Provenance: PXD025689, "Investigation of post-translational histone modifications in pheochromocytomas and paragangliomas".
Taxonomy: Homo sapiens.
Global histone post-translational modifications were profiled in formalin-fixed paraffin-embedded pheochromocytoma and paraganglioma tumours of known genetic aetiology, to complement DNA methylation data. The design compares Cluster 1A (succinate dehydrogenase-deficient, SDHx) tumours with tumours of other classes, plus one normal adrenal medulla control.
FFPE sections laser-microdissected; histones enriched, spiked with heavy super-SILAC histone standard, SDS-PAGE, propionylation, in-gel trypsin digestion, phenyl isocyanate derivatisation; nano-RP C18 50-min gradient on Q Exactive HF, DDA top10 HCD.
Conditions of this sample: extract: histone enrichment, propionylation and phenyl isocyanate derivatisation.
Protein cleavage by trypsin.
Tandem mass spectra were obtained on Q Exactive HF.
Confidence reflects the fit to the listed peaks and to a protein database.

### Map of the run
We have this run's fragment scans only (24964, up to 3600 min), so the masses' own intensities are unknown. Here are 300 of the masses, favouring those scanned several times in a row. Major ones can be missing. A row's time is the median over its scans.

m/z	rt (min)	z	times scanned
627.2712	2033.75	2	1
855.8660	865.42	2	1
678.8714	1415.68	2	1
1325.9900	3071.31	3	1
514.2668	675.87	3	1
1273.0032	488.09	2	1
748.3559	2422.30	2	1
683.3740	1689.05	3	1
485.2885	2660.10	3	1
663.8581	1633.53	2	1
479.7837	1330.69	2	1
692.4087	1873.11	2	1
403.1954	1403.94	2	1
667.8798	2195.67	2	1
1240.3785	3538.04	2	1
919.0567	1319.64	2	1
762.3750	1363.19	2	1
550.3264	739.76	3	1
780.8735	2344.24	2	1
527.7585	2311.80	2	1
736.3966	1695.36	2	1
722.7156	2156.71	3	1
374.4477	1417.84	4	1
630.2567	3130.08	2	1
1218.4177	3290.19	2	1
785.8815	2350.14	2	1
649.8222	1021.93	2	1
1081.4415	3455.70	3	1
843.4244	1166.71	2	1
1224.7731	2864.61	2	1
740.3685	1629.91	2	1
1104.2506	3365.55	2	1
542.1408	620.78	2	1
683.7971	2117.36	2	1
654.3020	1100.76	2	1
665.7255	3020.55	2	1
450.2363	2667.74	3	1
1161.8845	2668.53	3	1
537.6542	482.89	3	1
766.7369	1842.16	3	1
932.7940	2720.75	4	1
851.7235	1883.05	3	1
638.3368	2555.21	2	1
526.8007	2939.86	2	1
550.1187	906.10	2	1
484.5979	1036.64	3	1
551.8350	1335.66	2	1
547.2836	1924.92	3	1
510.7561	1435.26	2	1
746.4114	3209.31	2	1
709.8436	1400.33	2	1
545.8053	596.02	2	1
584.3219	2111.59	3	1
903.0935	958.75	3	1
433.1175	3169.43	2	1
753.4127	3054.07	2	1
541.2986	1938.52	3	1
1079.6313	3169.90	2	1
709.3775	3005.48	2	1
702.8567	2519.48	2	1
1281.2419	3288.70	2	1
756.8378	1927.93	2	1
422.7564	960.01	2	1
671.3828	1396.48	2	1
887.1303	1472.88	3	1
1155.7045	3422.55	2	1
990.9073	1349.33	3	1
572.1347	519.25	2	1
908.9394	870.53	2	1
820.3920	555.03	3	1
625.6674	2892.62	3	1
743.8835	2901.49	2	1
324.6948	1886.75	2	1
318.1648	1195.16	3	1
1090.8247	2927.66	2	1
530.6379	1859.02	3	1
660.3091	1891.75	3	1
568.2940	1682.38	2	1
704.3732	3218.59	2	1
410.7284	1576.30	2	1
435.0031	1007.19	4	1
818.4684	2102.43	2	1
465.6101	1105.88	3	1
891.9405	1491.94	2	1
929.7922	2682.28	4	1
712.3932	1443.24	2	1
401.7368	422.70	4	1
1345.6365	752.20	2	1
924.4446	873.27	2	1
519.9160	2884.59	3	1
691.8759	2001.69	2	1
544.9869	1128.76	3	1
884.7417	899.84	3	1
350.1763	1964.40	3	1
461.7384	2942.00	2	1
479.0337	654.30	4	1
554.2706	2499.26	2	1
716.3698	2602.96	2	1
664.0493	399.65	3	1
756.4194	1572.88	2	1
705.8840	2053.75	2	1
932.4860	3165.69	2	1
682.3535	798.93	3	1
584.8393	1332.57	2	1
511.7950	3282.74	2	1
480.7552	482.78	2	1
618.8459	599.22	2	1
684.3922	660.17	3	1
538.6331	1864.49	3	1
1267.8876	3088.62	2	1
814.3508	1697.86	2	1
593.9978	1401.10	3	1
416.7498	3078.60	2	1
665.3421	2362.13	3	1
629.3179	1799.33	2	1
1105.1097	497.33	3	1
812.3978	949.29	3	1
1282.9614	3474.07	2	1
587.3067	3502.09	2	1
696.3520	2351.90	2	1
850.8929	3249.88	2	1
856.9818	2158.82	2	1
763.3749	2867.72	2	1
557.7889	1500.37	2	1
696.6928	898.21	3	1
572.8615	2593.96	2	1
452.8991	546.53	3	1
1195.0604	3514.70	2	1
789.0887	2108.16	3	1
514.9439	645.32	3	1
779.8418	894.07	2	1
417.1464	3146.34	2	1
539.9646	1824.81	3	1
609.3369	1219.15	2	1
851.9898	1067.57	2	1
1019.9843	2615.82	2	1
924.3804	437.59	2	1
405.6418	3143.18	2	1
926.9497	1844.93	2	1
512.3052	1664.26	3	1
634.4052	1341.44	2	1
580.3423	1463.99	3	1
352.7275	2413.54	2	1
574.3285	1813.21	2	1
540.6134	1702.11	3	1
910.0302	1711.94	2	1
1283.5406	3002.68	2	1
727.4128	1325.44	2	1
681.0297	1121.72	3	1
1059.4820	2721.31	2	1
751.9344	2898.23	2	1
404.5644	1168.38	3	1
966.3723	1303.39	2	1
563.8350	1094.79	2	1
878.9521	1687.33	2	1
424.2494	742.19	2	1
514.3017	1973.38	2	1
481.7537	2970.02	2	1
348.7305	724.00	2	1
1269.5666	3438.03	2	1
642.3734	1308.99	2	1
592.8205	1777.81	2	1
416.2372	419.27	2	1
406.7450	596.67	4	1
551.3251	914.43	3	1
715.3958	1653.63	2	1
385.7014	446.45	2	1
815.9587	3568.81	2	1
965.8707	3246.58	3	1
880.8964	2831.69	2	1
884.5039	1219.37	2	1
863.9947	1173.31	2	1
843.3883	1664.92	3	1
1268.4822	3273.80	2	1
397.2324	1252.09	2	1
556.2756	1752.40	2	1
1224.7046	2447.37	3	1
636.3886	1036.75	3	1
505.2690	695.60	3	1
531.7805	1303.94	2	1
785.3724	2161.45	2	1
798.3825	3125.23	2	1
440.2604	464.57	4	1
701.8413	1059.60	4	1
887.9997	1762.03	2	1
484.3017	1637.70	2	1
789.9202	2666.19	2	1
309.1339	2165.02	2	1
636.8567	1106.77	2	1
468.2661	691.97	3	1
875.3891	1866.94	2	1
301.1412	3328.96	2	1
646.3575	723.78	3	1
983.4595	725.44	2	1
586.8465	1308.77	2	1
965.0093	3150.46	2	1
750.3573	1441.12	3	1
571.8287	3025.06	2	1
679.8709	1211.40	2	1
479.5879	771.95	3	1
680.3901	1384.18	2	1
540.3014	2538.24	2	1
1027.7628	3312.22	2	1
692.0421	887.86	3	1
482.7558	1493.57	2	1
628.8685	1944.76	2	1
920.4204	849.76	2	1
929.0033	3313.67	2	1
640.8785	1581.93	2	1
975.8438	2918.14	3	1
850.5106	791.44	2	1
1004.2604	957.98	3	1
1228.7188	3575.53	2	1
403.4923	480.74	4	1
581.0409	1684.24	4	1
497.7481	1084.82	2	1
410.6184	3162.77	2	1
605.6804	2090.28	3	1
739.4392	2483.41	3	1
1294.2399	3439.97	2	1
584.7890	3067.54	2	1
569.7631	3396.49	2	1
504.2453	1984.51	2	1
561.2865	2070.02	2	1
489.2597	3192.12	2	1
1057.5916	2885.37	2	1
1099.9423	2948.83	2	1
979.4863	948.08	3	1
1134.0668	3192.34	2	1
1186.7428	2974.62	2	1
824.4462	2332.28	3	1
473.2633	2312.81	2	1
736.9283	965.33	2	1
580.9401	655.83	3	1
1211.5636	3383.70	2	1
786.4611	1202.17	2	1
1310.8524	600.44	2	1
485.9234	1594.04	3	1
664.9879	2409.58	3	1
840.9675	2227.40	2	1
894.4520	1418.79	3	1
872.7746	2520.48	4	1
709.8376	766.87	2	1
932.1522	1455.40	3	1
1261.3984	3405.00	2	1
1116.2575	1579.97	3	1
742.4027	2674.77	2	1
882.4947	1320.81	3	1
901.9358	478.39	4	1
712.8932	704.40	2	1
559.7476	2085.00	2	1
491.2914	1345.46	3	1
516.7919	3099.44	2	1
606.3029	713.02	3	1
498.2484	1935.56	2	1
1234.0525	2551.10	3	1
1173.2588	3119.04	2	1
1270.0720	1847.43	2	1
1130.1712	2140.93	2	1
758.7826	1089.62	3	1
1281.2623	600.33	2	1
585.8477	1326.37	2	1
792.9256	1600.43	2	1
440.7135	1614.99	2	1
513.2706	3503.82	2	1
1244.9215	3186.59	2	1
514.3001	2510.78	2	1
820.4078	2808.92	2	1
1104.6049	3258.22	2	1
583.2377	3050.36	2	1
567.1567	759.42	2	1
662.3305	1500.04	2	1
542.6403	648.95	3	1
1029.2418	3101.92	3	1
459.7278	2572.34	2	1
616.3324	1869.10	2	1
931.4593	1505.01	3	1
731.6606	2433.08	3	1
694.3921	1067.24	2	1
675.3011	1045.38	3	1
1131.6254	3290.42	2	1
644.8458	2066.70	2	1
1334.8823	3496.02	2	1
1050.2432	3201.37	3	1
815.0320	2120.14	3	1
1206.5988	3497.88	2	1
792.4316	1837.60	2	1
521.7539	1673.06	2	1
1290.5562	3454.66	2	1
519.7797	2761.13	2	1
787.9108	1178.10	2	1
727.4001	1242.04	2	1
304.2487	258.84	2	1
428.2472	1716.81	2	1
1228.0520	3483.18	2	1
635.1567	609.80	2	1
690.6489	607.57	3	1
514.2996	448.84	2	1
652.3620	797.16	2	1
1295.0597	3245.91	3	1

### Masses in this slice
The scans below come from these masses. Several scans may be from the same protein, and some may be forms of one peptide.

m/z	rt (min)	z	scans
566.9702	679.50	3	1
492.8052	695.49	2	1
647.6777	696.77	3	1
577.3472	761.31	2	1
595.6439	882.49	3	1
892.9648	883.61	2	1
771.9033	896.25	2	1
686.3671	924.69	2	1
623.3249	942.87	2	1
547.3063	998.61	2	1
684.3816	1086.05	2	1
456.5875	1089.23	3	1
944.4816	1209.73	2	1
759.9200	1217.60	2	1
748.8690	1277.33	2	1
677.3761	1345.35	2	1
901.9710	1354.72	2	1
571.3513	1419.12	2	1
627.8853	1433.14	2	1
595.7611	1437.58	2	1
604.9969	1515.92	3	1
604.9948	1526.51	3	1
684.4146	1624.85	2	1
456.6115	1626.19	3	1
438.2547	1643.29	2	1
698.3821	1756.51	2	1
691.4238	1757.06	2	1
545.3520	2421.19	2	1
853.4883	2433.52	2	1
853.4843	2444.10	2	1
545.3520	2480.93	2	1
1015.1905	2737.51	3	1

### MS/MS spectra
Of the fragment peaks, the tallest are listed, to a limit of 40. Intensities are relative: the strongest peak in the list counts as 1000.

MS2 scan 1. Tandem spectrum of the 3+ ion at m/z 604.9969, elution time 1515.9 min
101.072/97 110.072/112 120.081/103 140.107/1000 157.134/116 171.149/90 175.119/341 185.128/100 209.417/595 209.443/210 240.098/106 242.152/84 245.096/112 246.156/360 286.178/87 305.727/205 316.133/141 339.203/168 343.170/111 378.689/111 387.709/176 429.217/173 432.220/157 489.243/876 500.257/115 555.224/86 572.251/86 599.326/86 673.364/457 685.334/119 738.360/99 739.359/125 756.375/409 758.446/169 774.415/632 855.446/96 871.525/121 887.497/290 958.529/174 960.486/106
First choice: QQPM[+15.9949]ALAVALTK[+56.0262]GGEAR
ID confidence: 0.70
Not ruled out: QQP[+15.9949]MALAVALTK[+56.0262]GGEAR (0.20)
The site of the modification is ambiguous.
Peak identities for the leading candidate:
- a(1), 101.072
- internal-AL-CO, 157.134
- y(1), 175.119
- internal-AL, 185.128
- b(2)-NH3, 240.098
- internal-K[+56.0262]G, 242.152
- internal-PM[+15.9949], 245.096
- y(2), 246.156
- internal-TK[+56.0262], 286.178
- internal-PM[+15.9949]A, 316.133
- y(7) 2+, 387.709
- internal-PM[+15.9949]AL, 429.217
- y(4), 432.220
- y(5), 489.243
- internal-PM[+15.9949]ALA, 500.257
- b(5)-NH3, 555.224
- b(5), 572.251
- internal-PM[+15.9949]ALAV, 599.326
- y(6), 673.364
- b(6), 685.334
- b(7)-H2O, 738.360
- b(7), 756.375
- y(7), 774.415
- b(8), 855.446
- y(8), 887.497
- y(9), 958.529

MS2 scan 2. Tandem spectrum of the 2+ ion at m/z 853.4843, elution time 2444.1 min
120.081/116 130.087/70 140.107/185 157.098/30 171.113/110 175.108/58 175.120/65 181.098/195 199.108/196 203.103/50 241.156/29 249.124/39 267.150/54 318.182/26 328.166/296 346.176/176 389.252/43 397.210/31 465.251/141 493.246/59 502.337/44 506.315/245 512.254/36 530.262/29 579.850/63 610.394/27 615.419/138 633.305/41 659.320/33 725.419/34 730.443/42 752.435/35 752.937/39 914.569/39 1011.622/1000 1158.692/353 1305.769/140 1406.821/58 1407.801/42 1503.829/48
First choice: TTPTFFPK[+56.0262]DILTLR
ID confidence: 0.90
Peak identities:
- F immonium, 120.081
- internal-TP-CO, 171.113
- a(2), 175.108
- y(1), 175.120
- internal-TP-H2O, 181.098
- internal-TP, 199.108
- b(2), 203.103
- internal-TF, 249.124
- internal-PTF-H2O, 328.166
- internal-PTF, 346.176
- y(3), 389.252
- internal-PK[+56.0262]D, 397.210
- internal-PTFF, 493.246
- y(4), 502.337
- y(8) 2+, 506.315
- b(5)-H2O, 530.262
- y(9) 2+, 579.850
- y(5), 615.419
- y(6), 730.443
- y(12) 2+, 752.435
- y(12) 2+ isotope, 752.937
- y(7), 914.569
- y(8), 1011.622
- y(9), 1158.692
- y(10), 1305.769
- y(11), 1406.821

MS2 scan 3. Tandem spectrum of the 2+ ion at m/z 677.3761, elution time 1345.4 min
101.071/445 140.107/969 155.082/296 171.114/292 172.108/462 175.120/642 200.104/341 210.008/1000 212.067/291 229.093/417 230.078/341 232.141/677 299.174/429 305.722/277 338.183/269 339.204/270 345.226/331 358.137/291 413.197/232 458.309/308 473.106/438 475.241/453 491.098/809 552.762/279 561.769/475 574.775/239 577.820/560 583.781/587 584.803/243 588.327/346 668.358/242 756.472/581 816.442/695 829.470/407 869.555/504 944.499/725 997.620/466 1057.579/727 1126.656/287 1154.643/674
First choice: QAPGK[+56.0262]GLEWVGR
ID confidence: 0.40
Not ruled out: anything else (0.60)
Peak identities:
- a(1), 101.071
- a(2), 172.108
- y(1), 175.120
- b(2), 200.104
- y(2), 232.141
- internal-GK[+56.0262]G, 299.174
- internal-PGK[+56.0262], 339.204
- y(10) 2+, 577.820
- parent-H2O 2+, 668.358
- y(7), 816.442
- y(9), 1057.579
- y(10), 1154.643

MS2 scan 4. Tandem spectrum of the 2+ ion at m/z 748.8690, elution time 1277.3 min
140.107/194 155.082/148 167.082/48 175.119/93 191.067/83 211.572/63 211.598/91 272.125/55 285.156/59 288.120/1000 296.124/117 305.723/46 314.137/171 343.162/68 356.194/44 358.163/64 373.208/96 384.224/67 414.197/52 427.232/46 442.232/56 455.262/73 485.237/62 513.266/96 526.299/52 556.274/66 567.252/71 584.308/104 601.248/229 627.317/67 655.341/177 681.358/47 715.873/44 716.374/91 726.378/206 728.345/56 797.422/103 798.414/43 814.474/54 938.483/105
First choice: EAAVAAAAAAVPSEPGD
ID confidence: 0.98
Peak identities:
- internal-PG, 155.082
- y(2), 191.067
- b(3), 272.125
- internal-AAAA, 285.156
- y(3), 288.120
- internal-PSE-H2O, 296.124
- internal-PSE, 314.137
- b(5), 442.232
- b(6), 513.266
- b(7), 584.308
- y(6), 601.248
- b(8), 655.341
- b(9), 726.378
- b(10), 797.422

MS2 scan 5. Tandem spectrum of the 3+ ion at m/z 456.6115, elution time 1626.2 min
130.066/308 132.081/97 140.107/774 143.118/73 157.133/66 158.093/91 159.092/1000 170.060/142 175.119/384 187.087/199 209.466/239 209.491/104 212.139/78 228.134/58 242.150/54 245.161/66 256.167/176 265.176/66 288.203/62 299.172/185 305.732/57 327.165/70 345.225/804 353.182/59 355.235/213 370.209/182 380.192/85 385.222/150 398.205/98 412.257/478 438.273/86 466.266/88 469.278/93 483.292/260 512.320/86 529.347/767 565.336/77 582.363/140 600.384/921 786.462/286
First choice: LNK[+56.0262]AVWAK[+56.0262]GIR
ID confidence: 0.90
Peak identities:
- y(1)-NH3, 158.093
- W immonium, 159.092
- y(1), 175.119
- b(2), 228.134
- b(4) 2+, 242.150
- internal-K[+56.0262]A, 256.167
- y(4) 2+, 265.176
- y(2), 288.203
- internal-NK[+56.0262], 299.172
- y(3), 345.225
- internal-K[+56.0262]AV, 355.235
- internal-NK[+56.0262]A, 370.209
- y(6)-NH3 2+, 385.222
- b(3), 412.257
- b(4)-NH3, 466.266
- internal-NK[+56.0262]AV, 469.278
- b(4), 483.292
- y(4)-NH3, 512.320
- y(4), 529.347
- b(5)-NH3, 565.336
- b(5), 582.363
- y(5), 600.384
- y(6), 786.462

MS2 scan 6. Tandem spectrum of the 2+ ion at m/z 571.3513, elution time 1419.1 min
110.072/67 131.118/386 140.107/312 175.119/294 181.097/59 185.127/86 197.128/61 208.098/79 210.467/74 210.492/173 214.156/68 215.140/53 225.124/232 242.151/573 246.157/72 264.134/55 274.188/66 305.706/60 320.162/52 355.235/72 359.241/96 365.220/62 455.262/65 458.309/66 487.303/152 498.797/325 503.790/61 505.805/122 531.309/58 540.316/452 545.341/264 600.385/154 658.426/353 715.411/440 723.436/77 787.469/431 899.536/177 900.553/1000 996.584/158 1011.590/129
First choice: LQLELSK[+56.0262]VR
ID confidence: 0.90
Peak identities:
- y(1), 175.119
- a(2), 214.156
- b(2)-NH3, 225.124
- b(2), 242.151
- y(2), 274.188
- b(3), 355.235
- y(3), 458.309
- y(8)-H2O 2+, 505.805
- y(4), 545.341
- y(5), 658.426
- y(6), 787.469
- y(7), 900.553
- y(8)-NH3, 1011.590

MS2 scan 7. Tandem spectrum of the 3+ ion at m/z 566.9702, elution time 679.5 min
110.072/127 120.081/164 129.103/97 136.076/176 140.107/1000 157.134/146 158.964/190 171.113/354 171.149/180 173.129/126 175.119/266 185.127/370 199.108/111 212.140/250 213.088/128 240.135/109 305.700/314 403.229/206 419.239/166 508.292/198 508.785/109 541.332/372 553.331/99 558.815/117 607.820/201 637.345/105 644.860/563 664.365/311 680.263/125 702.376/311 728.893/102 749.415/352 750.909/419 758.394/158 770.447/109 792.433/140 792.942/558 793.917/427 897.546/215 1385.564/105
First choice: PTPDATTPQAK[+56.0262]GFRR
ID confidence: 0.30
Not ruled out: anything else (0.70)
Peak identities:
- F immonium, 120.081
- a(2), 171.113
- y(1), 175.119
- b(2), 199.108
- y(8) 2+, 508.292
- y(9) 2+, 558.815
- y(11) 2+, 644.860
- y(12) 2+, 702.376
- y(13) 2+, 750.909

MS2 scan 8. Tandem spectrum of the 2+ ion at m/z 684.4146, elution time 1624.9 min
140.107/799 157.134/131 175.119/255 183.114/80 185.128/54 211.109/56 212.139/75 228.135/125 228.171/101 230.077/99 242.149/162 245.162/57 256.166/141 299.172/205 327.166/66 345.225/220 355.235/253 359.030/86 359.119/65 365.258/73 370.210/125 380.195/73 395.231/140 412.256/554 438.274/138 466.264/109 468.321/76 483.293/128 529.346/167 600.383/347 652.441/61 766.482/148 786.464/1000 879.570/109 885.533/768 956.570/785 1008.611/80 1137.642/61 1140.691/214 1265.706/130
The same neutral mass as scan 5, at another charge. Shared peaks include scan 5's b(2), b(3), b(4), y(1), y(3), y(4), y(5) and y(6).
First choice: LNK[+56.0262]AVWAK[+56.0262]GIR
ID confidence: 0.90
Peak identities:
- y(1), 175.119
- b(2)-NH3, 211.109
- b(2), 228.135
- internal-K[+56.0262]A-CO, 228.171
- internal-K[+56.0262]G, 242.149
- internal-K[+56.0262]A, 256.166
- internal-NK[+56.0262], 299.172
- y(3), 345.225
- internal-K[+56.0262]AV, 355.235
- internal-NK[+56.0262]A, 370.210
- b(3)-NH3, 395.231
- b(3), 412.256
- b(4)-NH3, 466.264
- b(4), 483.293
- y(4), 529.346
- y(5), 600.383
- y(6), 786.464
- y(7), 885.533
- y(8), 956.570
- y(9), 1140.691

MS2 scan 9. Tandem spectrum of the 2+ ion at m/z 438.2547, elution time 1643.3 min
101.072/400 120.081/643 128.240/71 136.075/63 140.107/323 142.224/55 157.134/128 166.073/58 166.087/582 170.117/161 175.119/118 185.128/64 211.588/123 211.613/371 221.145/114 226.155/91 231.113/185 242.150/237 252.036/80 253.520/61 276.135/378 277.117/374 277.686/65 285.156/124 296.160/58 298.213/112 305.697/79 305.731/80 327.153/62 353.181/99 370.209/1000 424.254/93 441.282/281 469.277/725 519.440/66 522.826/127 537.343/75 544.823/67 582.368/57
First choice: K[+56.0262]GQVIQF
ID confidence: 0.45
Not ruled out: [+56.0262]-KGQVIQF (0.45)
The site of the modification is ambiguous.
Peak identities for the leading candidate:
- Q immonium, 101.072
- F immonium, 120.081
- a(1), 157.134
- y(1), 166.087
- b(2), 242.150
- y(2)-H2O, 276.135
- y(2)-NH3, 277.117
- internal-GQV, 285.156
- b(3)-NH3, 353.181
- b(3), 370.209
- a(4), 441.282
- b(4), 469.277

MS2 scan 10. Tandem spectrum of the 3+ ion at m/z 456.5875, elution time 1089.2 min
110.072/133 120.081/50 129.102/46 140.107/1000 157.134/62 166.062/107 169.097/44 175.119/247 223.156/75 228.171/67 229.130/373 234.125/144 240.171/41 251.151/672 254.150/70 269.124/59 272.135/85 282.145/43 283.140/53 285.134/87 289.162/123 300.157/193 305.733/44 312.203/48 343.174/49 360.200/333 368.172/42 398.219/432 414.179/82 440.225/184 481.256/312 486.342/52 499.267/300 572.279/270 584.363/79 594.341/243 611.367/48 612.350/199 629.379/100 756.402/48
First choice: LHFTIK[+56.0262]DPANR
ID confidence: 0.90
Peak identities:
- H immonium, 110.072
- F immonium, 120.081
- internal-PA, 169.097
- y(1), 175.119
- a(2), 223.156
- y(4) 2+, 229.130
- b(2), 251.151
- y(2)-NH3, 272.135
- internal-PAN, 283.140
- internal-HF, 285.134
- y(2), 289.162
- internal-K[+56.0262]D, 300.157
- y(3)-NH3, 343.174
- y(3), 360.200
- b(3), 398.219
- y(4)-NH3, 440.225
- b(4)-H2O, 481.256
- b(4), 499.267
- y(5), 572.279
- b(5)-H2O, 594.341
- b(5), 612.350
- y(6), 756.402

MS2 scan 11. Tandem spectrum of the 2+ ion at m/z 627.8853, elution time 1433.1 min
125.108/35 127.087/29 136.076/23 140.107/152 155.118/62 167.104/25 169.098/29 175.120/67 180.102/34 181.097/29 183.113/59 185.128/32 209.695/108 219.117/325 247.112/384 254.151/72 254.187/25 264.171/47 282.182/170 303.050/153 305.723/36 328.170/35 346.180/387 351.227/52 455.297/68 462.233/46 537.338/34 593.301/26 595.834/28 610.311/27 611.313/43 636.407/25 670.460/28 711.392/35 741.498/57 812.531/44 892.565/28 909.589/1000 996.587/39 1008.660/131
First choice: M[+15.9949]VVPAALK[+56.0262]VVR
ID confidence: 0.85
Not ruled out: anything else (0.15)
Peak identities:
- internal-PA, 169.098
- y(1), 175.120
- b(2)-CH4SO, 183.113
- internal-AL, 185.128
- a(2), 219.117
- b(2), 247.112
- b(3)-CH4SO, 282.182
- b(3)-H2O, 328.170
- b(3), 346.180
- y(8) 2+, 455.297
- internal-PAALK[+56.0262], 537.338
- internal-PAALK[+56.0262]V, 636.407
- y(5), 670.460
- y(6), 741.498
- y(7), 812.531
- y(8)-NH3, 892.565
- y(8), 909.589
- y(9), 1008.660

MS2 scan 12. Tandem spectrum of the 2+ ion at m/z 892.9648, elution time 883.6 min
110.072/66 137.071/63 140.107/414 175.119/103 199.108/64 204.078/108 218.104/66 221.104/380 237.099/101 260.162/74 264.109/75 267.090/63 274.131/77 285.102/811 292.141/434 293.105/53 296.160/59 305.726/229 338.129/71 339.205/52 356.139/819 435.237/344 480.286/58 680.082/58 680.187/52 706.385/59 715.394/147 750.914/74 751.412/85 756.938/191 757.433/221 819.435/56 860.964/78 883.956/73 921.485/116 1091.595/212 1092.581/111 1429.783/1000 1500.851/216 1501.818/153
First choice: M[+15.9949]HAPGK[+56.0262]GLSQSALPYR
ID confidence: 0.75
Not ruled out: anything else (0.25)
Peak identities:
- H immonium, 110.072
- y(1), 175.119
- b(2)-CH4SO, 221.104
- b(2)-H2O, 267.090
- b(2), 285.102
- b(3)-CH4SO, 292.141
- b(3)-H2O, 338.129
- internal-PGK[+56.0262], 339.205
- b(3), 356.139
- y(3), 435.237
- y(6), 706.385
- y(13) 2+, 715.394
- y(14) 2+, 750.914
- y(14) 2+ isotope, 751.412
- parent-CH4SO 2+, 860.964
- parent-H2O 2+, 883.956
- y(8), 921.485
- y(10), 1091.595
- y(13), 1429.783

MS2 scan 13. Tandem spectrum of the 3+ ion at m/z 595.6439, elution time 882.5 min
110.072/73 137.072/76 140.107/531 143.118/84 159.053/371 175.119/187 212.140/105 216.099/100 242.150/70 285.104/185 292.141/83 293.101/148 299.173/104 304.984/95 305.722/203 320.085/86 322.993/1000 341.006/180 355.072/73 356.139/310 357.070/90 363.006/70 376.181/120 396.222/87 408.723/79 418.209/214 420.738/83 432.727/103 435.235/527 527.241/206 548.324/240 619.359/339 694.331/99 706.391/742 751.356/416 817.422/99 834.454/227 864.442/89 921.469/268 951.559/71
First choice: M[+15.9949]HAPGK[+56.0262]GLSQSALPYR
ID confidence: 0.90
Peak identities:
- H immonium, 110.072
- y(1), 175.119
- internal-SQ, 216.099
- internal-GK[+56.0262], 242.150
- b(2), 285.104
- b(3)-CH4SO, 292.141
- internal-GK[+56.0262]G, 299.173
- b(3), 356.139
- b(7) 2+, 376.181
- internal-PGK[+56.0262]G, 396.222
- y(7)-H2O 2+, 408.723
- y(3)-NH3, 418.209
- b(8) 2+, 432.727
- y(3), 435.235
- y(4), 548.324
- y(5), 619.359
- b(6), 694.331
- y(6), 706.391
- b(7), 751.356
- y(7)-NH3, 817.422
- y(7), 834.454
- b(8), 864.442
- y(8), 921.469

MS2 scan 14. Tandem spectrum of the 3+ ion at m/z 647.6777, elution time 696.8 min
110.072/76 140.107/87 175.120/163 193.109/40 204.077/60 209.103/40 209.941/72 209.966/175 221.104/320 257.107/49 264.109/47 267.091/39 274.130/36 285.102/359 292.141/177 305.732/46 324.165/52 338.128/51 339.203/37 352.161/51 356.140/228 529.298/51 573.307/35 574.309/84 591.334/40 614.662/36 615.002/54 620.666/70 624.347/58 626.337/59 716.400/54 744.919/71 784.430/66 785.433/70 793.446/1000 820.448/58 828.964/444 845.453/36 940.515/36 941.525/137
First choice: M[+15.9949]HAPGK[+56.0262]GLSQSALPYRR
ID confidence: 0.40
Not ruled out: anything else (0.60)
Peak identities:
- H immonium, 110.072
- y(1), 175.120
- internal-HA, 209.103
- b(2)-CH4SO, 221.104
- a(2), 257.107
- b(2)-H2O, 267.091
- b(2), 285.102
- b(3)-CH4SO, 292.141
- b(3)-H2O, 338.128
- internal-PGK[+56.0262], 339.203
- b(3), 356.140
- y(14) 3+, 529.298
- y(4)-NH3, 574.309
- y(4), 591.334
- y(11) 2+, 624.347
- y(13) 2+, 744.919
- y(14) 2+, 793.446
- y(15)-NH3 2+, 820.448
- y(15) 2+, 828.964

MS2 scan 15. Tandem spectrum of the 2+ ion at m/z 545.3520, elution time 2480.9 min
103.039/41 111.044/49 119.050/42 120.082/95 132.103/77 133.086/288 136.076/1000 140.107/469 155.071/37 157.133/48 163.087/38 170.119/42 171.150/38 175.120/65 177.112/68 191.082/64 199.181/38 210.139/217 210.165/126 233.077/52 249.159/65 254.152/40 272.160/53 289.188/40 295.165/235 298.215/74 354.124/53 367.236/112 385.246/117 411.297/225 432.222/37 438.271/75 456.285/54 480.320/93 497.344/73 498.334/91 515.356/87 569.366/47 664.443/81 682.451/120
First choice: LLK[+56.0262]SK[+56.0262]LYL
ID confidence: 0.90
Peak identities:
- y(1), 132.103
- Y immonium, 136.076
- a(2), 199.181
- internal-K[+56.0262]S-H2O, 254.152
- internal-K[+56.0262]S, 272.160
- y(2), 295.165
- internal-LK[+56.0262], 298.215
- internal-LK[+56.0262]S-H2O, 367.236
- internal-LK[+56.0262]S, 385.246
- b(3), 411.297
- internal-K[+56.0262]SK[+56.0262]-H2O, 438.271
- internal-K[+56.0262]SK[+56.0262], 456.285
- b(4)-H2O, 480.320
- b(4), 498.334
- internal-LK[+56.0262]SK[+56.0262], 569.366
- b(5)-H2O, 664.443
- b(5), 682.451

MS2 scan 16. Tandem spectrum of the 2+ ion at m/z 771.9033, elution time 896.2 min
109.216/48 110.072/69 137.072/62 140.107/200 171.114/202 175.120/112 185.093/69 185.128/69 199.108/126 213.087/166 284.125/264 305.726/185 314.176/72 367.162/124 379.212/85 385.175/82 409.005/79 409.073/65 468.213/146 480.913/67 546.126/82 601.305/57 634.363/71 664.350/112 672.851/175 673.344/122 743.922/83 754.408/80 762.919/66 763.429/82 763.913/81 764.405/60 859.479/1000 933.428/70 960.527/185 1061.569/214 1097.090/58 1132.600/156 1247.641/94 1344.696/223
First choice: PTPDATTPQAK[+56.0262]GFR
ID confidence: 0.90
Peak identities:
- a(2), 171.114
- y(1), 175.120
- internal-PD-CO, 185.093
- b(2), 199.108
- internal-PD, 213.087
- internal-PDA, 284.125
- y(3), 379.212
- internal-TPDA, 385.175
- y(5), 634.363
- y(12) 2+, 672.851
- y(7), 859.479
- y(8), 960.527
- y(9), 1061.569
- y(10), 1132.600
- y(11), 1247.641
- y(12), 1344.696

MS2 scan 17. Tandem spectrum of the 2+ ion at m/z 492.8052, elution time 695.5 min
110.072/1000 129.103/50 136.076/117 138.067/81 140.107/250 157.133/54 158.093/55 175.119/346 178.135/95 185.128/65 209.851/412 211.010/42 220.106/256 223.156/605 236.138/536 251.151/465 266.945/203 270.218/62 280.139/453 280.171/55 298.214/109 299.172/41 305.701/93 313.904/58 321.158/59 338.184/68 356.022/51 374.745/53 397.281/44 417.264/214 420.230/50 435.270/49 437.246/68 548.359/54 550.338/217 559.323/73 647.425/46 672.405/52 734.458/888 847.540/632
First choice: HLK[+56.0262]IVYR
ID confidence: 0.90
Peak identities:
- H immonium, 110.072
- Y immonium, 136.076
- y(1)-NH3, 158.093
- y(1), 175.119
- a(2), 223.156
- b(2), 251.151
- internal-LK[+56.0262]-CO, 270.218
- internal-LK[+56.0262], 298.214
- y(2)-NH3, 321.158
- y(2), 338.184
- internal-K[+56.0262]IV, 397.281
- b(3)-H2O, 417.264
- y(3)-NH3, 420.230
- b(3), 435.270
- y(3), 437.246
- b(4), 548.359
- y(4), 550.338
- b(5), 647.425
- y(5), 734.458
- y(6), 847.540

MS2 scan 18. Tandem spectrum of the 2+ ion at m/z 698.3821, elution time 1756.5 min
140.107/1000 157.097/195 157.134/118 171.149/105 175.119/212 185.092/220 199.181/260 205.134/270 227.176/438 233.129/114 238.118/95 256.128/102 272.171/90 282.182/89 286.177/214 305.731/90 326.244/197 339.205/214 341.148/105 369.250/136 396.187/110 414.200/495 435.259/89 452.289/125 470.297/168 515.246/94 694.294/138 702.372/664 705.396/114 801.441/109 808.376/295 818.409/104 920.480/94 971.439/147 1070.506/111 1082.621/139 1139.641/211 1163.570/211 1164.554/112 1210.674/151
First choice: SPAGPK[+56.0262]VPWFPR via the M+1 peak
ID confidence: 0.90
Peak identities:
- a(2), 157.097
- y(1), 175.119
- b(2), 185.092
- b(3)-H2O, 238.118
- b(3), 256.128
- y(2), 272.171
- internal-GPK[+56.0262], 339.205
- y(5), 702.372
- y(6), 801.441
- y(8), 1082.621
- y(9), 1139.641
- y(10), 1210.674

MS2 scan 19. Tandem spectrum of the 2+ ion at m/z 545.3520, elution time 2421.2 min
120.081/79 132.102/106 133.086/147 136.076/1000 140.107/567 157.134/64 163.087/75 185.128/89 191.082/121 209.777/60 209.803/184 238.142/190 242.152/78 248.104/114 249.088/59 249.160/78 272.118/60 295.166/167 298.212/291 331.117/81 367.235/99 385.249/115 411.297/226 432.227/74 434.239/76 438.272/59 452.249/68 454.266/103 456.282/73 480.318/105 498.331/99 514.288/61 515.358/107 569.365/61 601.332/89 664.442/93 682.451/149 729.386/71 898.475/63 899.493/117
Same precursor as scan 15, but 60 min earlier. Shared peaks include scan 15's b(3), b(4), b(5), y(1) and y(2).
First choice: LLK[+56.0262]SK[+56.0262]LYL
ID confidence: 0.85
Not ruled out: anything else (0.15)
Peak identities:
- y(1), 132.102
- Y immonium, 136.076
- y(2), 295.166
- b(3), 411.297
- internal-K[+56.0262]SK[+56.0262]-H2O, 438.272
- internal-K[+56.0262]SK[+56.0262], 456.282
- b(4)-H2O, 480.318
- b(4), 498.331
- internal-LK[+56.0262]SK[+56.0262], 569.365
- b(5)-H2O, 664.442
- b(5), 682.451

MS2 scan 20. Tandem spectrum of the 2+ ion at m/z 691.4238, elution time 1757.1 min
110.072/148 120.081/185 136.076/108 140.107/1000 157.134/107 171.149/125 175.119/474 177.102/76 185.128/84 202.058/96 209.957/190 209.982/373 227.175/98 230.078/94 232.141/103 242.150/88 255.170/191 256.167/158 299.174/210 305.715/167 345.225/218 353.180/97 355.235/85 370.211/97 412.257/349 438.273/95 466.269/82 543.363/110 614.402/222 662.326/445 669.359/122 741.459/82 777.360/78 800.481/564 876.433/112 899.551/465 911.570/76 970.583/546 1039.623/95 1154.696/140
First choice: unidentified

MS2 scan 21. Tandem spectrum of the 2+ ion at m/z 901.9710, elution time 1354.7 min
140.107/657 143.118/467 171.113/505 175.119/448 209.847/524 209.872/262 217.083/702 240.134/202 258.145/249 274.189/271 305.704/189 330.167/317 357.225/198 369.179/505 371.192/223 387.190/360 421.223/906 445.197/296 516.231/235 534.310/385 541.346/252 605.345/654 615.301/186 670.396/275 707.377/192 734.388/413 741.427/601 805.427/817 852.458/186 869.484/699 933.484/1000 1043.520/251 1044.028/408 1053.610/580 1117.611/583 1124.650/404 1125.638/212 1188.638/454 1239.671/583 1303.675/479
First choice: AVSELDAK[+56.0262]QAEAIM[+15.9949]VR
ID confidence: 0.90
Peak identities:
- a(2), 143.118
- b(2), 171.113
- y(1), 175.119
- internal-SE, 217.083
- b(3)-H2O, 240.134
- b(3), 258.145
- y(2), 274.189
- internal-SEL, 330.167
- y(3)-CH4SO, 357.225
- b(4)-H2O, 369.179
- internal-DAK[+56.0262], 371.192
- b(4), 387.190
- y(3), 421.223
- internal-SELD, 445.197
- y(4), 534.310
- y(5)-CH4SO, 541.346
- y(5), 605.345
- b(6), 615.301
- y(6), 734.388
- y(7)-CH4SO, 741.427
- y(7), 805.427
- b(8)-H2O, 852.458
- y(8)-CH4SO, 869.484
- y(8), 933.484
- y(9)-CH4SO, 1053.610
- y(9), 1117.611
- y(10)-CH4SO, 1124.650
- y(10), 1188.638
- y(11)-CH4SO, 1239.671
- y(11), 1303.675

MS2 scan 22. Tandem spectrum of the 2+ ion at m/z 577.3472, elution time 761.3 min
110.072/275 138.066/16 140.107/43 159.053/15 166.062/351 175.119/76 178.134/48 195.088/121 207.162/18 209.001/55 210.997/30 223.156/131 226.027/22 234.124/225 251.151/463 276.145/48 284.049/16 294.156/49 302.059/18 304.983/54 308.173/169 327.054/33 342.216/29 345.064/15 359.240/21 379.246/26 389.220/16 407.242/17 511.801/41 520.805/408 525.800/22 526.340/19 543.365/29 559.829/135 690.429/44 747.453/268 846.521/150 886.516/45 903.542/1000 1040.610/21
First choice: IHGVGFK[+56.0262]K[+56.0262]R
ID confidence: 0.90
Peak identities:
- H immonium, 110.072
- y(1), 175.119
- internal-HG, 195.088
- a(2), 223.156
- b(2), 251.151
- internal-HGV, 294.156
- b(3), 308.173
- y(2)-NH3, 342.216
- y(2), 359.240
- a(4), 379.246
- b(7)-H2O 2+, 389.220
- b(4), 407.242
- y(8) 2+, 520.805
- y(3)-NH3, 526.340
- y(3), 543.365
- y(4), 690.429
- y(5), 747.453
- y(6), 846.521
- y(7)-NH3, 886.516
- y(7), 903.542
- y(8), 1040.610

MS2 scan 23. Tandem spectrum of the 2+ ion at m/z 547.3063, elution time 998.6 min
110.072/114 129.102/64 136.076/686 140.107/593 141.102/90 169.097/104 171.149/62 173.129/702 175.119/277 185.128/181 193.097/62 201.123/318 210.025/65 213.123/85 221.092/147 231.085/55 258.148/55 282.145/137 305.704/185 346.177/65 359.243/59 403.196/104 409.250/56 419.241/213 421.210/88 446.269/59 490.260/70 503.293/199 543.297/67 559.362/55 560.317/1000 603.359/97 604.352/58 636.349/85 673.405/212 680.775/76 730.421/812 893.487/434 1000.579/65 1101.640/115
First choice: SLYGLGGSK[+56.0262]R
ID confidence: 0.90
Peak identities:
- Y immonium, 136.076
- a(2), 173.129
- y(1), 175.119
- internal-YG-CO, 193.097
- b(2), 201.123
- internal-YG, 221.092
- b(3)-H2O, 346.177
- y(2), 359.243
- b(4)-H2O, 403.196
- b(4), 421.210
- y(3), 446.269
- y(4), 503.293
- y(5)-NH3, 543.297
- y(5), 560.317
- y(6), 673.405
- y(7), 730.421
- y(8), 893.487

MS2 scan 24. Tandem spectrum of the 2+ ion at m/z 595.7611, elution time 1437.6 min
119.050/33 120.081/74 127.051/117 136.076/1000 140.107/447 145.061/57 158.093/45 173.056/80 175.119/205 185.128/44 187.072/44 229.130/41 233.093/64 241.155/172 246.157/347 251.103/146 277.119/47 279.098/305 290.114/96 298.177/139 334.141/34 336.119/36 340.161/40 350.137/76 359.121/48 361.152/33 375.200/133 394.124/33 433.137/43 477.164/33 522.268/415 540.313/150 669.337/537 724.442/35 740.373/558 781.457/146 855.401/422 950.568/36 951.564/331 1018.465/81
First choice: GDYDAFFEAR
ID confidence: 0.99
Peak identities:
- F immonium, 120.081
- Y immonium, 136.076
- a(2), 145.061
- y(1)-NH3, 158.093
- b(2), 173.056
- y(1), 175.119
- internal-DA, 187.072
- y(2)-NH3, 229.130
- y(2), 246.157
- internal-DY-CO, 251.103
- internal-FE, 277.119
- internal-DY, 279.098
- internal-DAF, 334.141
- b(3), 336.119
- internal-YDA, 350.137
- y(3), 375.200
- internal-DYD, 394.124
- b(4)-H2O, 433.137
- y(4), 522.268
- y(5), 669.337
- y(6), 740.373
- y(7), 855.401
- y(8), 1018.465

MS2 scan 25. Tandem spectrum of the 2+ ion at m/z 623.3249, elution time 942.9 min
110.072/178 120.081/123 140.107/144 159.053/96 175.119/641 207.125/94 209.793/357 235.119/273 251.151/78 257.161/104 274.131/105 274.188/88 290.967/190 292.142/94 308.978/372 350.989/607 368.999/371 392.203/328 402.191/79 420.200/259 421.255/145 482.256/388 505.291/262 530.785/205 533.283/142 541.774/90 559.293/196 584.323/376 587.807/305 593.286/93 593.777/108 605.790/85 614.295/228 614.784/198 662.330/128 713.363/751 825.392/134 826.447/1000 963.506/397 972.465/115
First choice: AGGPHLEYFVR
ID confidence: 0.99
Peak identities:
- H immonium, 110.072
- F immonium, 120.081
- y(1), 175.119
- internal-PH-CO, 207.125
- internal-PH, 235.119
- internal-HL, 251.151
- y(2)-NH3, 257.161
- y(2), 274.188
- internal-GPH, 292.142
- a(5), 392.203
- b(5)-H2O, 402.191
- b(5), 420.200
- y(3), 421.255
- y(7) 2+, 482.256
- a(6), 505.291
- y(8) 2+, 530.785
- b(6), 533.283
- y(9) 2+, 559.293
- y(4), 584.323
- y(10) 2+, 587.807
- b(7), 662.330
- y(5), 713.363
- b(8), 825.392
- y(6), 826.447
- y(7), 963.506
- b(9), 972.465

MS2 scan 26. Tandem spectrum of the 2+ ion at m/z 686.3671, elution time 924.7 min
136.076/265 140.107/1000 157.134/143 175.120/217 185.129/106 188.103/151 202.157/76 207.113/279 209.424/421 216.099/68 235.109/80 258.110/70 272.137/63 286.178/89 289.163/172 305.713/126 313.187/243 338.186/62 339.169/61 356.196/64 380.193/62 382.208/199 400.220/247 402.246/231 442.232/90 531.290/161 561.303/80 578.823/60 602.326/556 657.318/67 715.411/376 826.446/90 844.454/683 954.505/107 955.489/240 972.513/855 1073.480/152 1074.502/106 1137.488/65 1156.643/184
First choice: NTK[+56.0262]QEIAEINR
ID confidence: 0.90
Peak identities:
- internal-IA-CO, 157.134
- y(1), 175.120
- internal-IA, 185.129
- a(2), 188.103
- b(2), 216.099
- internal-QE, 258.110
- y(2)-NH3, 272.137
- internal-TK[+56.0262], 286.178
- y(2), 289.163
- internal-K[+56.0262]Q, 313.187
- b(3)-H2O, 382.208
- b(3), 400.220
- y(3), 402.246
- internal-K[+56.0262]QE, 442.232
- y(4), 531.290
- y(9) 2+, 578.823
- y(5), 602.326
- b(5), 657.318
- y(6), 715.411
- y(7)-H2O, 826.446
- y(7), 844.454
- y(8)-H2O, 954.505
- y(8)-NH3, 955.489
- y(8), 972.513
- y(9), 1156.643

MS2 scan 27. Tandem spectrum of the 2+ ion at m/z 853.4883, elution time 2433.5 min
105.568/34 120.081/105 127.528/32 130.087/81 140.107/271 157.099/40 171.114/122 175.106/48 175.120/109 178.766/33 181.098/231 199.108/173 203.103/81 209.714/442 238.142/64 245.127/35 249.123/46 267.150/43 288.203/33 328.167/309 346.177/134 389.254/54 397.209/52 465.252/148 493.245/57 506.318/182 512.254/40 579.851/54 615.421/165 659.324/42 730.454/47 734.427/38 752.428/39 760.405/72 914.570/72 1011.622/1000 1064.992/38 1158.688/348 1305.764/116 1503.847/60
The same precursor as scan 2, but 11 min earlier. The peaks in common include scan 2's y(6), y(7), y(8), y(8) 2+, y(9), y(9) 2+, y(10) and y(12) 2+.
First choice: TTPTFFPK[+56.0262]DILTLR
ID confidence: 0.90
Peak identities:
- F immonium, 120.081
- internal-TP-CO, 171.114
- a(2), 175.106
- y(1), 175.120
- internal-TP-H2O, 181.098
- internal-TP, 199.108
- b(2), 203.103
- internal-FP, 245.127
- internal-TF, 249.123
- y(2), 288.203
- internal-PTF-H2O, 328.167
- internal-PTF, 346.177
- y(3), 389.254
- internal-PK[+56.0262]D, 397.209
- internal-PTFF, 493.245
- y(8) 2+, 506.318
- y(9) 2+, 579.851
- y(5), 615.421
- y(6), 730.454
- y(12) 2+, 752.428
- y(7), 914.570
- y(8), 1011.622
- y(9), 1158.688
- y(10), 1305.764
- y(12), 1503.847

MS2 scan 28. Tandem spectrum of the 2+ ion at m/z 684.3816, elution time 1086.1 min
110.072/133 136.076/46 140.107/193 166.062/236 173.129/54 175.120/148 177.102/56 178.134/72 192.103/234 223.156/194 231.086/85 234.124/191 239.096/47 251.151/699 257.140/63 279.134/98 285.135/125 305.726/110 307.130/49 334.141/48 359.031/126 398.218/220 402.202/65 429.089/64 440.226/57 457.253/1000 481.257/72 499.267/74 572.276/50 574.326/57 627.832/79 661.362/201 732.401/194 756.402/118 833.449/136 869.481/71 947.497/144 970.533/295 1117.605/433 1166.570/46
The same neutral mass as scan 10, at another charge, but 3 min earlier. Shared peaks include scan 10's b(2), b(3), b(4), y(1), y(5) and y(6).
First choice: LHFTIK[+56.0262]DPANR
ID confidence: 0.90
Peak identities:
- H immonium, 110.072
- y(1), 175.120
- a(2), 223.156
- b(2), 251.151
- internal-HF-CO, 257.140
- internal-HF, 285.135
- b(3), 398.218
- y(4)-NH3, 440.226
- y(4), 457.253
- b(4)-H2O, 481.257
- b(4), 499.267
- y(5), 572.276
- y(10) 2+, 627.832
- y(6), 756.402
- y(7), 869.481
- y(8), 970.533
- y(9), 1117.605

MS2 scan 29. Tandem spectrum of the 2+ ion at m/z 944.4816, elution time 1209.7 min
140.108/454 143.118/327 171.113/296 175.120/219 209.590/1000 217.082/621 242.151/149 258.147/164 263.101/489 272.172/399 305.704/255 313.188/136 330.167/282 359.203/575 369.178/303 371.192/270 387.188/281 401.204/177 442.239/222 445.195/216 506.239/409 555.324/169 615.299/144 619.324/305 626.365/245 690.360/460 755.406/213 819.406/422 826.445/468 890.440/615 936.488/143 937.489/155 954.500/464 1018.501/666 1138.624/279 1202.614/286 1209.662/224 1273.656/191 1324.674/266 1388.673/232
First choice: AVSELDAK[+56.0262]QAEAIM[+15.9949]SPR
ID confidence: 0.90
Peak identities:
- a(2), 143.118
- b(2), 171.113
- y(1), 175.120
- internal-SE, 217.082
- b(3), 258.147
- y(2), 272.172
- internal-K[+56.0262]Q, 313.188
- internal-SEL, 330.167
- y(3), 359.203
- b(4)-H2O, 369.178
- internal-DAK[+56.0262], 371.192
- b(4), 387.188
- y(4)-CH4SO, 442.239
- internal-SELD, 445.195
- y(4), 506.239
- y(5)-CH4SO, 555.324
- b(6), 615.299
- y(5), 619.324
- y(6)-CH4SO, 626.365
- y(6), 690.360
- y(7)-CH4SO, 755.406
- y(7), 819.406
- y(8)-CH4SO, 826.445
- y(8), 890.440
- y(9)-CH4SO, 954.500
- y(9), 1018.501
- y(10)-CH4SO, 1138.624
- y(10), 1202.614
- y(11)-CH4SO, 1209.662
- y(11), 1273.656
- y(12), 1388.673

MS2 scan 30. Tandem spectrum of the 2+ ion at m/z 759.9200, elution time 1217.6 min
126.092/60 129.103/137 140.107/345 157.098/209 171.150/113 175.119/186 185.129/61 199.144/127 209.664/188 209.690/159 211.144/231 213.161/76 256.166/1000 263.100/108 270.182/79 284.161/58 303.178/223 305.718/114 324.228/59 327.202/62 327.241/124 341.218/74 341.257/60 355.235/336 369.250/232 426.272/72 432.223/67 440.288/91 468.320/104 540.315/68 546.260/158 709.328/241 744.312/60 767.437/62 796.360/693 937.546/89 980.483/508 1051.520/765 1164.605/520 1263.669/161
First choice: GVVVLAK[+56.0262]SYNEQR
ID confidence: 0.90
Peak identities:
- a(2), 129.103
- b(2), 157.098
- internal-VV-CO, 171.150
- y(1), 175.119
- internal-LA, 185.129
- internal-VV, 199.144
- internal-VL, 213.161
- b(3), 256.166
- y(2), 303.178
- a(4), 327.241
- b(4), 355.235
- internal-LAK[+56.0262], 369.250
- y(3), 432.223
- b(5), 468.320
- y(4), 546.260
- y(5), 709.328
- y(6), 796.360
- y(7), 980.483
- y(8), 1051.520
- y(9), 1164.605
- y(10), 1263.669

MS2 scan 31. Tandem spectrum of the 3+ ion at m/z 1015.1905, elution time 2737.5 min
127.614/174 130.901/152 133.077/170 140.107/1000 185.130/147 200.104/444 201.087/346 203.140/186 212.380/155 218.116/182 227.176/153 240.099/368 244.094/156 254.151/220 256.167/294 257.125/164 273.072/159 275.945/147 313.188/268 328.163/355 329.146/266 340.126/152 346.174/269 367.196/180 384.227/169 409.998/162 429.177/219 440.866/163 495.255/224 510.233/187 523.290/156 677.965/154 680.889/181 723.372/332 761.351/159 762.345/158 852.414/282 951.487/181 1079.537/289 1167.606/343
First choice: not identified

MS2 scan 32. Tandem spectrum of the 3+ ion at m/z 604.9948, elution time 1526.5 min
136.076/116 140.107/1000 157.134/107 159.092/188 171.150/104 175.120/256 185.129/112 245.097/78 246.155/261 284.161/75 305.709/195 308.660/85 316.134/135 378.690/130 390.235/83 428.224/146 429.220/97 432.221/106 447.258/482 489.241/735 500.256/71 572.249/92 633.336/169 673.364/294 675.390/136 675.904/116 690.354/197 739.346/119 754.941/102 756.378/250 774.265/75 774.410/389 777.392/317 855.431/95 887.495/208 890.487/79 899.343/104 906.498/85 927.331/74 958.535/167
First choice: QQPM[+15.9949]ALAVALTK[+56.0262]GGEAR
ID confidence: 0.75
Not ruled out: QQP[+15.9949]MALAVALTK[+56.0262]GGEAR (0.15)
The site of the modification is ambiguous.
Peak identities for the leading candidate:
- y(1), 175.120
- y(2), 246.155
- internal-PM[+15.9949]A, 316.134
- internal-PM[+15.9949]AL, 429.220
- y(4), 432.221
- y(5), 489.241
- internal-PM[+15.9949]ALA, 500.256
- b(5), 572.249
- y(6), 673.364
- b(7)-NH3, 739.346
- b(7), 756.378
- y(7), 774.410
- b(8), 855.431
- y(8), 887.495
- y(9), 958.535

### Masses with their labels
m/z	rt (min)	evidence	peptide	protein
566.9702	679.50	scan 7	PTPDATTPQAK[+56.0262]GFRR (only a guess)	TH, if the peptide is right
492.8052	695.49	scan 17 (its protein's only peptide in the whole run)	HLK[+56.0262]IVYR	RPL37 (rests on one peptide)
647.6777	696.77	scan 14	M[+15.9949]HAPGK[+56.0262]GLSQSALPYRR (only a guess)	RPS13, if the peptide is right
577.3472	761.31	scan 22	IHGVGFK[+56.0262]K[+56.0262]R	RPL31
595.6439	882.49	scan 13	M[+15.9949]HAPGK[+56.0262]GLSQSALPYR	RPS13
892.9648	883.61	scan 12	M[+15.9949]HAPGK[+56.0262]GLSQSALPYR (uncertain)	RPS13, if the peptide is right
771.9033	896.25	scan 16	PTPDATTPQAK[+56.0262]GFR	TH
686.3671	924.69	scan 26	NTK[+56.0262]QEIAEINR	KRT6B (or a close relative), a contaminant
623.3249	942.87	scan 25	AGGPHLEYFVR	TH
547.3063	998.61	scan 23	SLYGLGGSK[+56.0262]R	KRT6B (or a close relative), a contaminant
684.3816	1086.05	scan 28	LHFTIK[+56.0262]DPANR	GAA
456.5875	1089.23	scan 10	LHFTIK[+56.0262]DPANR	GAA
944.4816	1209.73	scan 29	AVSELDAK[+56.0262]QAEAIM[+15.9949]SPR	a variant or close relative of TH
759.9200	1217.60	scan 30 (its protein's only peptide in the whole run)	GVVVLAK[+56.0262]SYNEQR	AKR1C1 (or a close relative) (rests on one peptide)
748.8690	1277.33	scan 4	EAAVAAAAAAVPSEPGD	TH
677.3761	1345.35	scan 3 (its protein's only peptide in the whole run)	QAPGK[+56.0262]GLEWVGR (only a guess)	IGHV3-72 (or a close relative), if the peptide is right (rests on one peptide)
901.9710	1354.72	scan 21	AVSELDAK[+56.0262]QAEAIM[+15.9949]VR	TH
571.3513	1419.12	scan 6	LQLELSK[+56.0262]VR	LMNA
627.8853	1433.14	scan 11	M[+15.9949]VVPAALK[+56.0262]VVR	RPL13A (or a close relative)
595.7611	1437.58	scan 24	GDYDAFFEAR	SH3BGRL
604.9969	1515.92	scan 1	QQPM[+15.9949]ALAVALTK[+56.0262]GGEAR (site uncertain)	GAA
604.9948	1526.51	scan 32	QQPM[+15.9949]ALAVALTK[+56.0262]GGEAR (site uncertain)	GAA
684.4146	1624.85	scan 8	LNK[+56.0262]AVWAK[+56.0262]GIR	RPL31
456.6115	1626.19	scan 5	LNK[+56.0262]AVWAK[+56.0262]GIR	RPL31
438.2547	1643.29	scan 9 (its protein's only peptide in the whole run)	K[+56.0262]GQVIQF (site uncertain)	RPL36A (or a close relative) (rests on one peptide)
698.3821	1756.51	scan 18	SPAGPK[+56.0262]VPWFPR via the M+1 peak	TH
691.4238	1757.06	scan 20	unassigned	-
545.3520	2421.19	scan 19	LLK[+56.0262]SK[+56.0262]LYL	MGST1
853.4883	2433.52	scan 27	TTPTFFPK[+56.0262]DILTLR	GAA
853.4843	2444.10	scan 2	TTPTFFPK[+56.0262]DILTLR	GAA
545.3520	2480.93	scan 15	LLK[+56.0262]SK[+56.0262]LYL	MGST1
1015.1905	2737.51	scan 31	unassigned	-

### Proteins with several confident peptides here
- Scans 1, 2, 10, 27, 28 and 32: 3 peptides of Lysosomal alpha-glucosidase (GAA, P10253). These scans cover residues 155-168, 179-189 and 838-854 of its 952 residues.
- Scans 4, 16, 18, 21, 25 and 29: 6 peptides of Tyrosine 3-monooxygenase (TH, P07101) or of its close relatives. Scan 7 may belong here too.
- Scans 5, 8 and 22: 2 peptides of Large ribosomal subunit protein eL31 (RPL31, P62899). These scans cover residues 33-41 and 68-78 of its 125 residues.
- Scans 23 and 26: 2 peptides of Keratin, type II cytoskeletal 6B (KRT6B, P04259), a common contaminant. These scans cover residues 60-69 and 376-386 of its 564 residues. Each could also come from a close relative.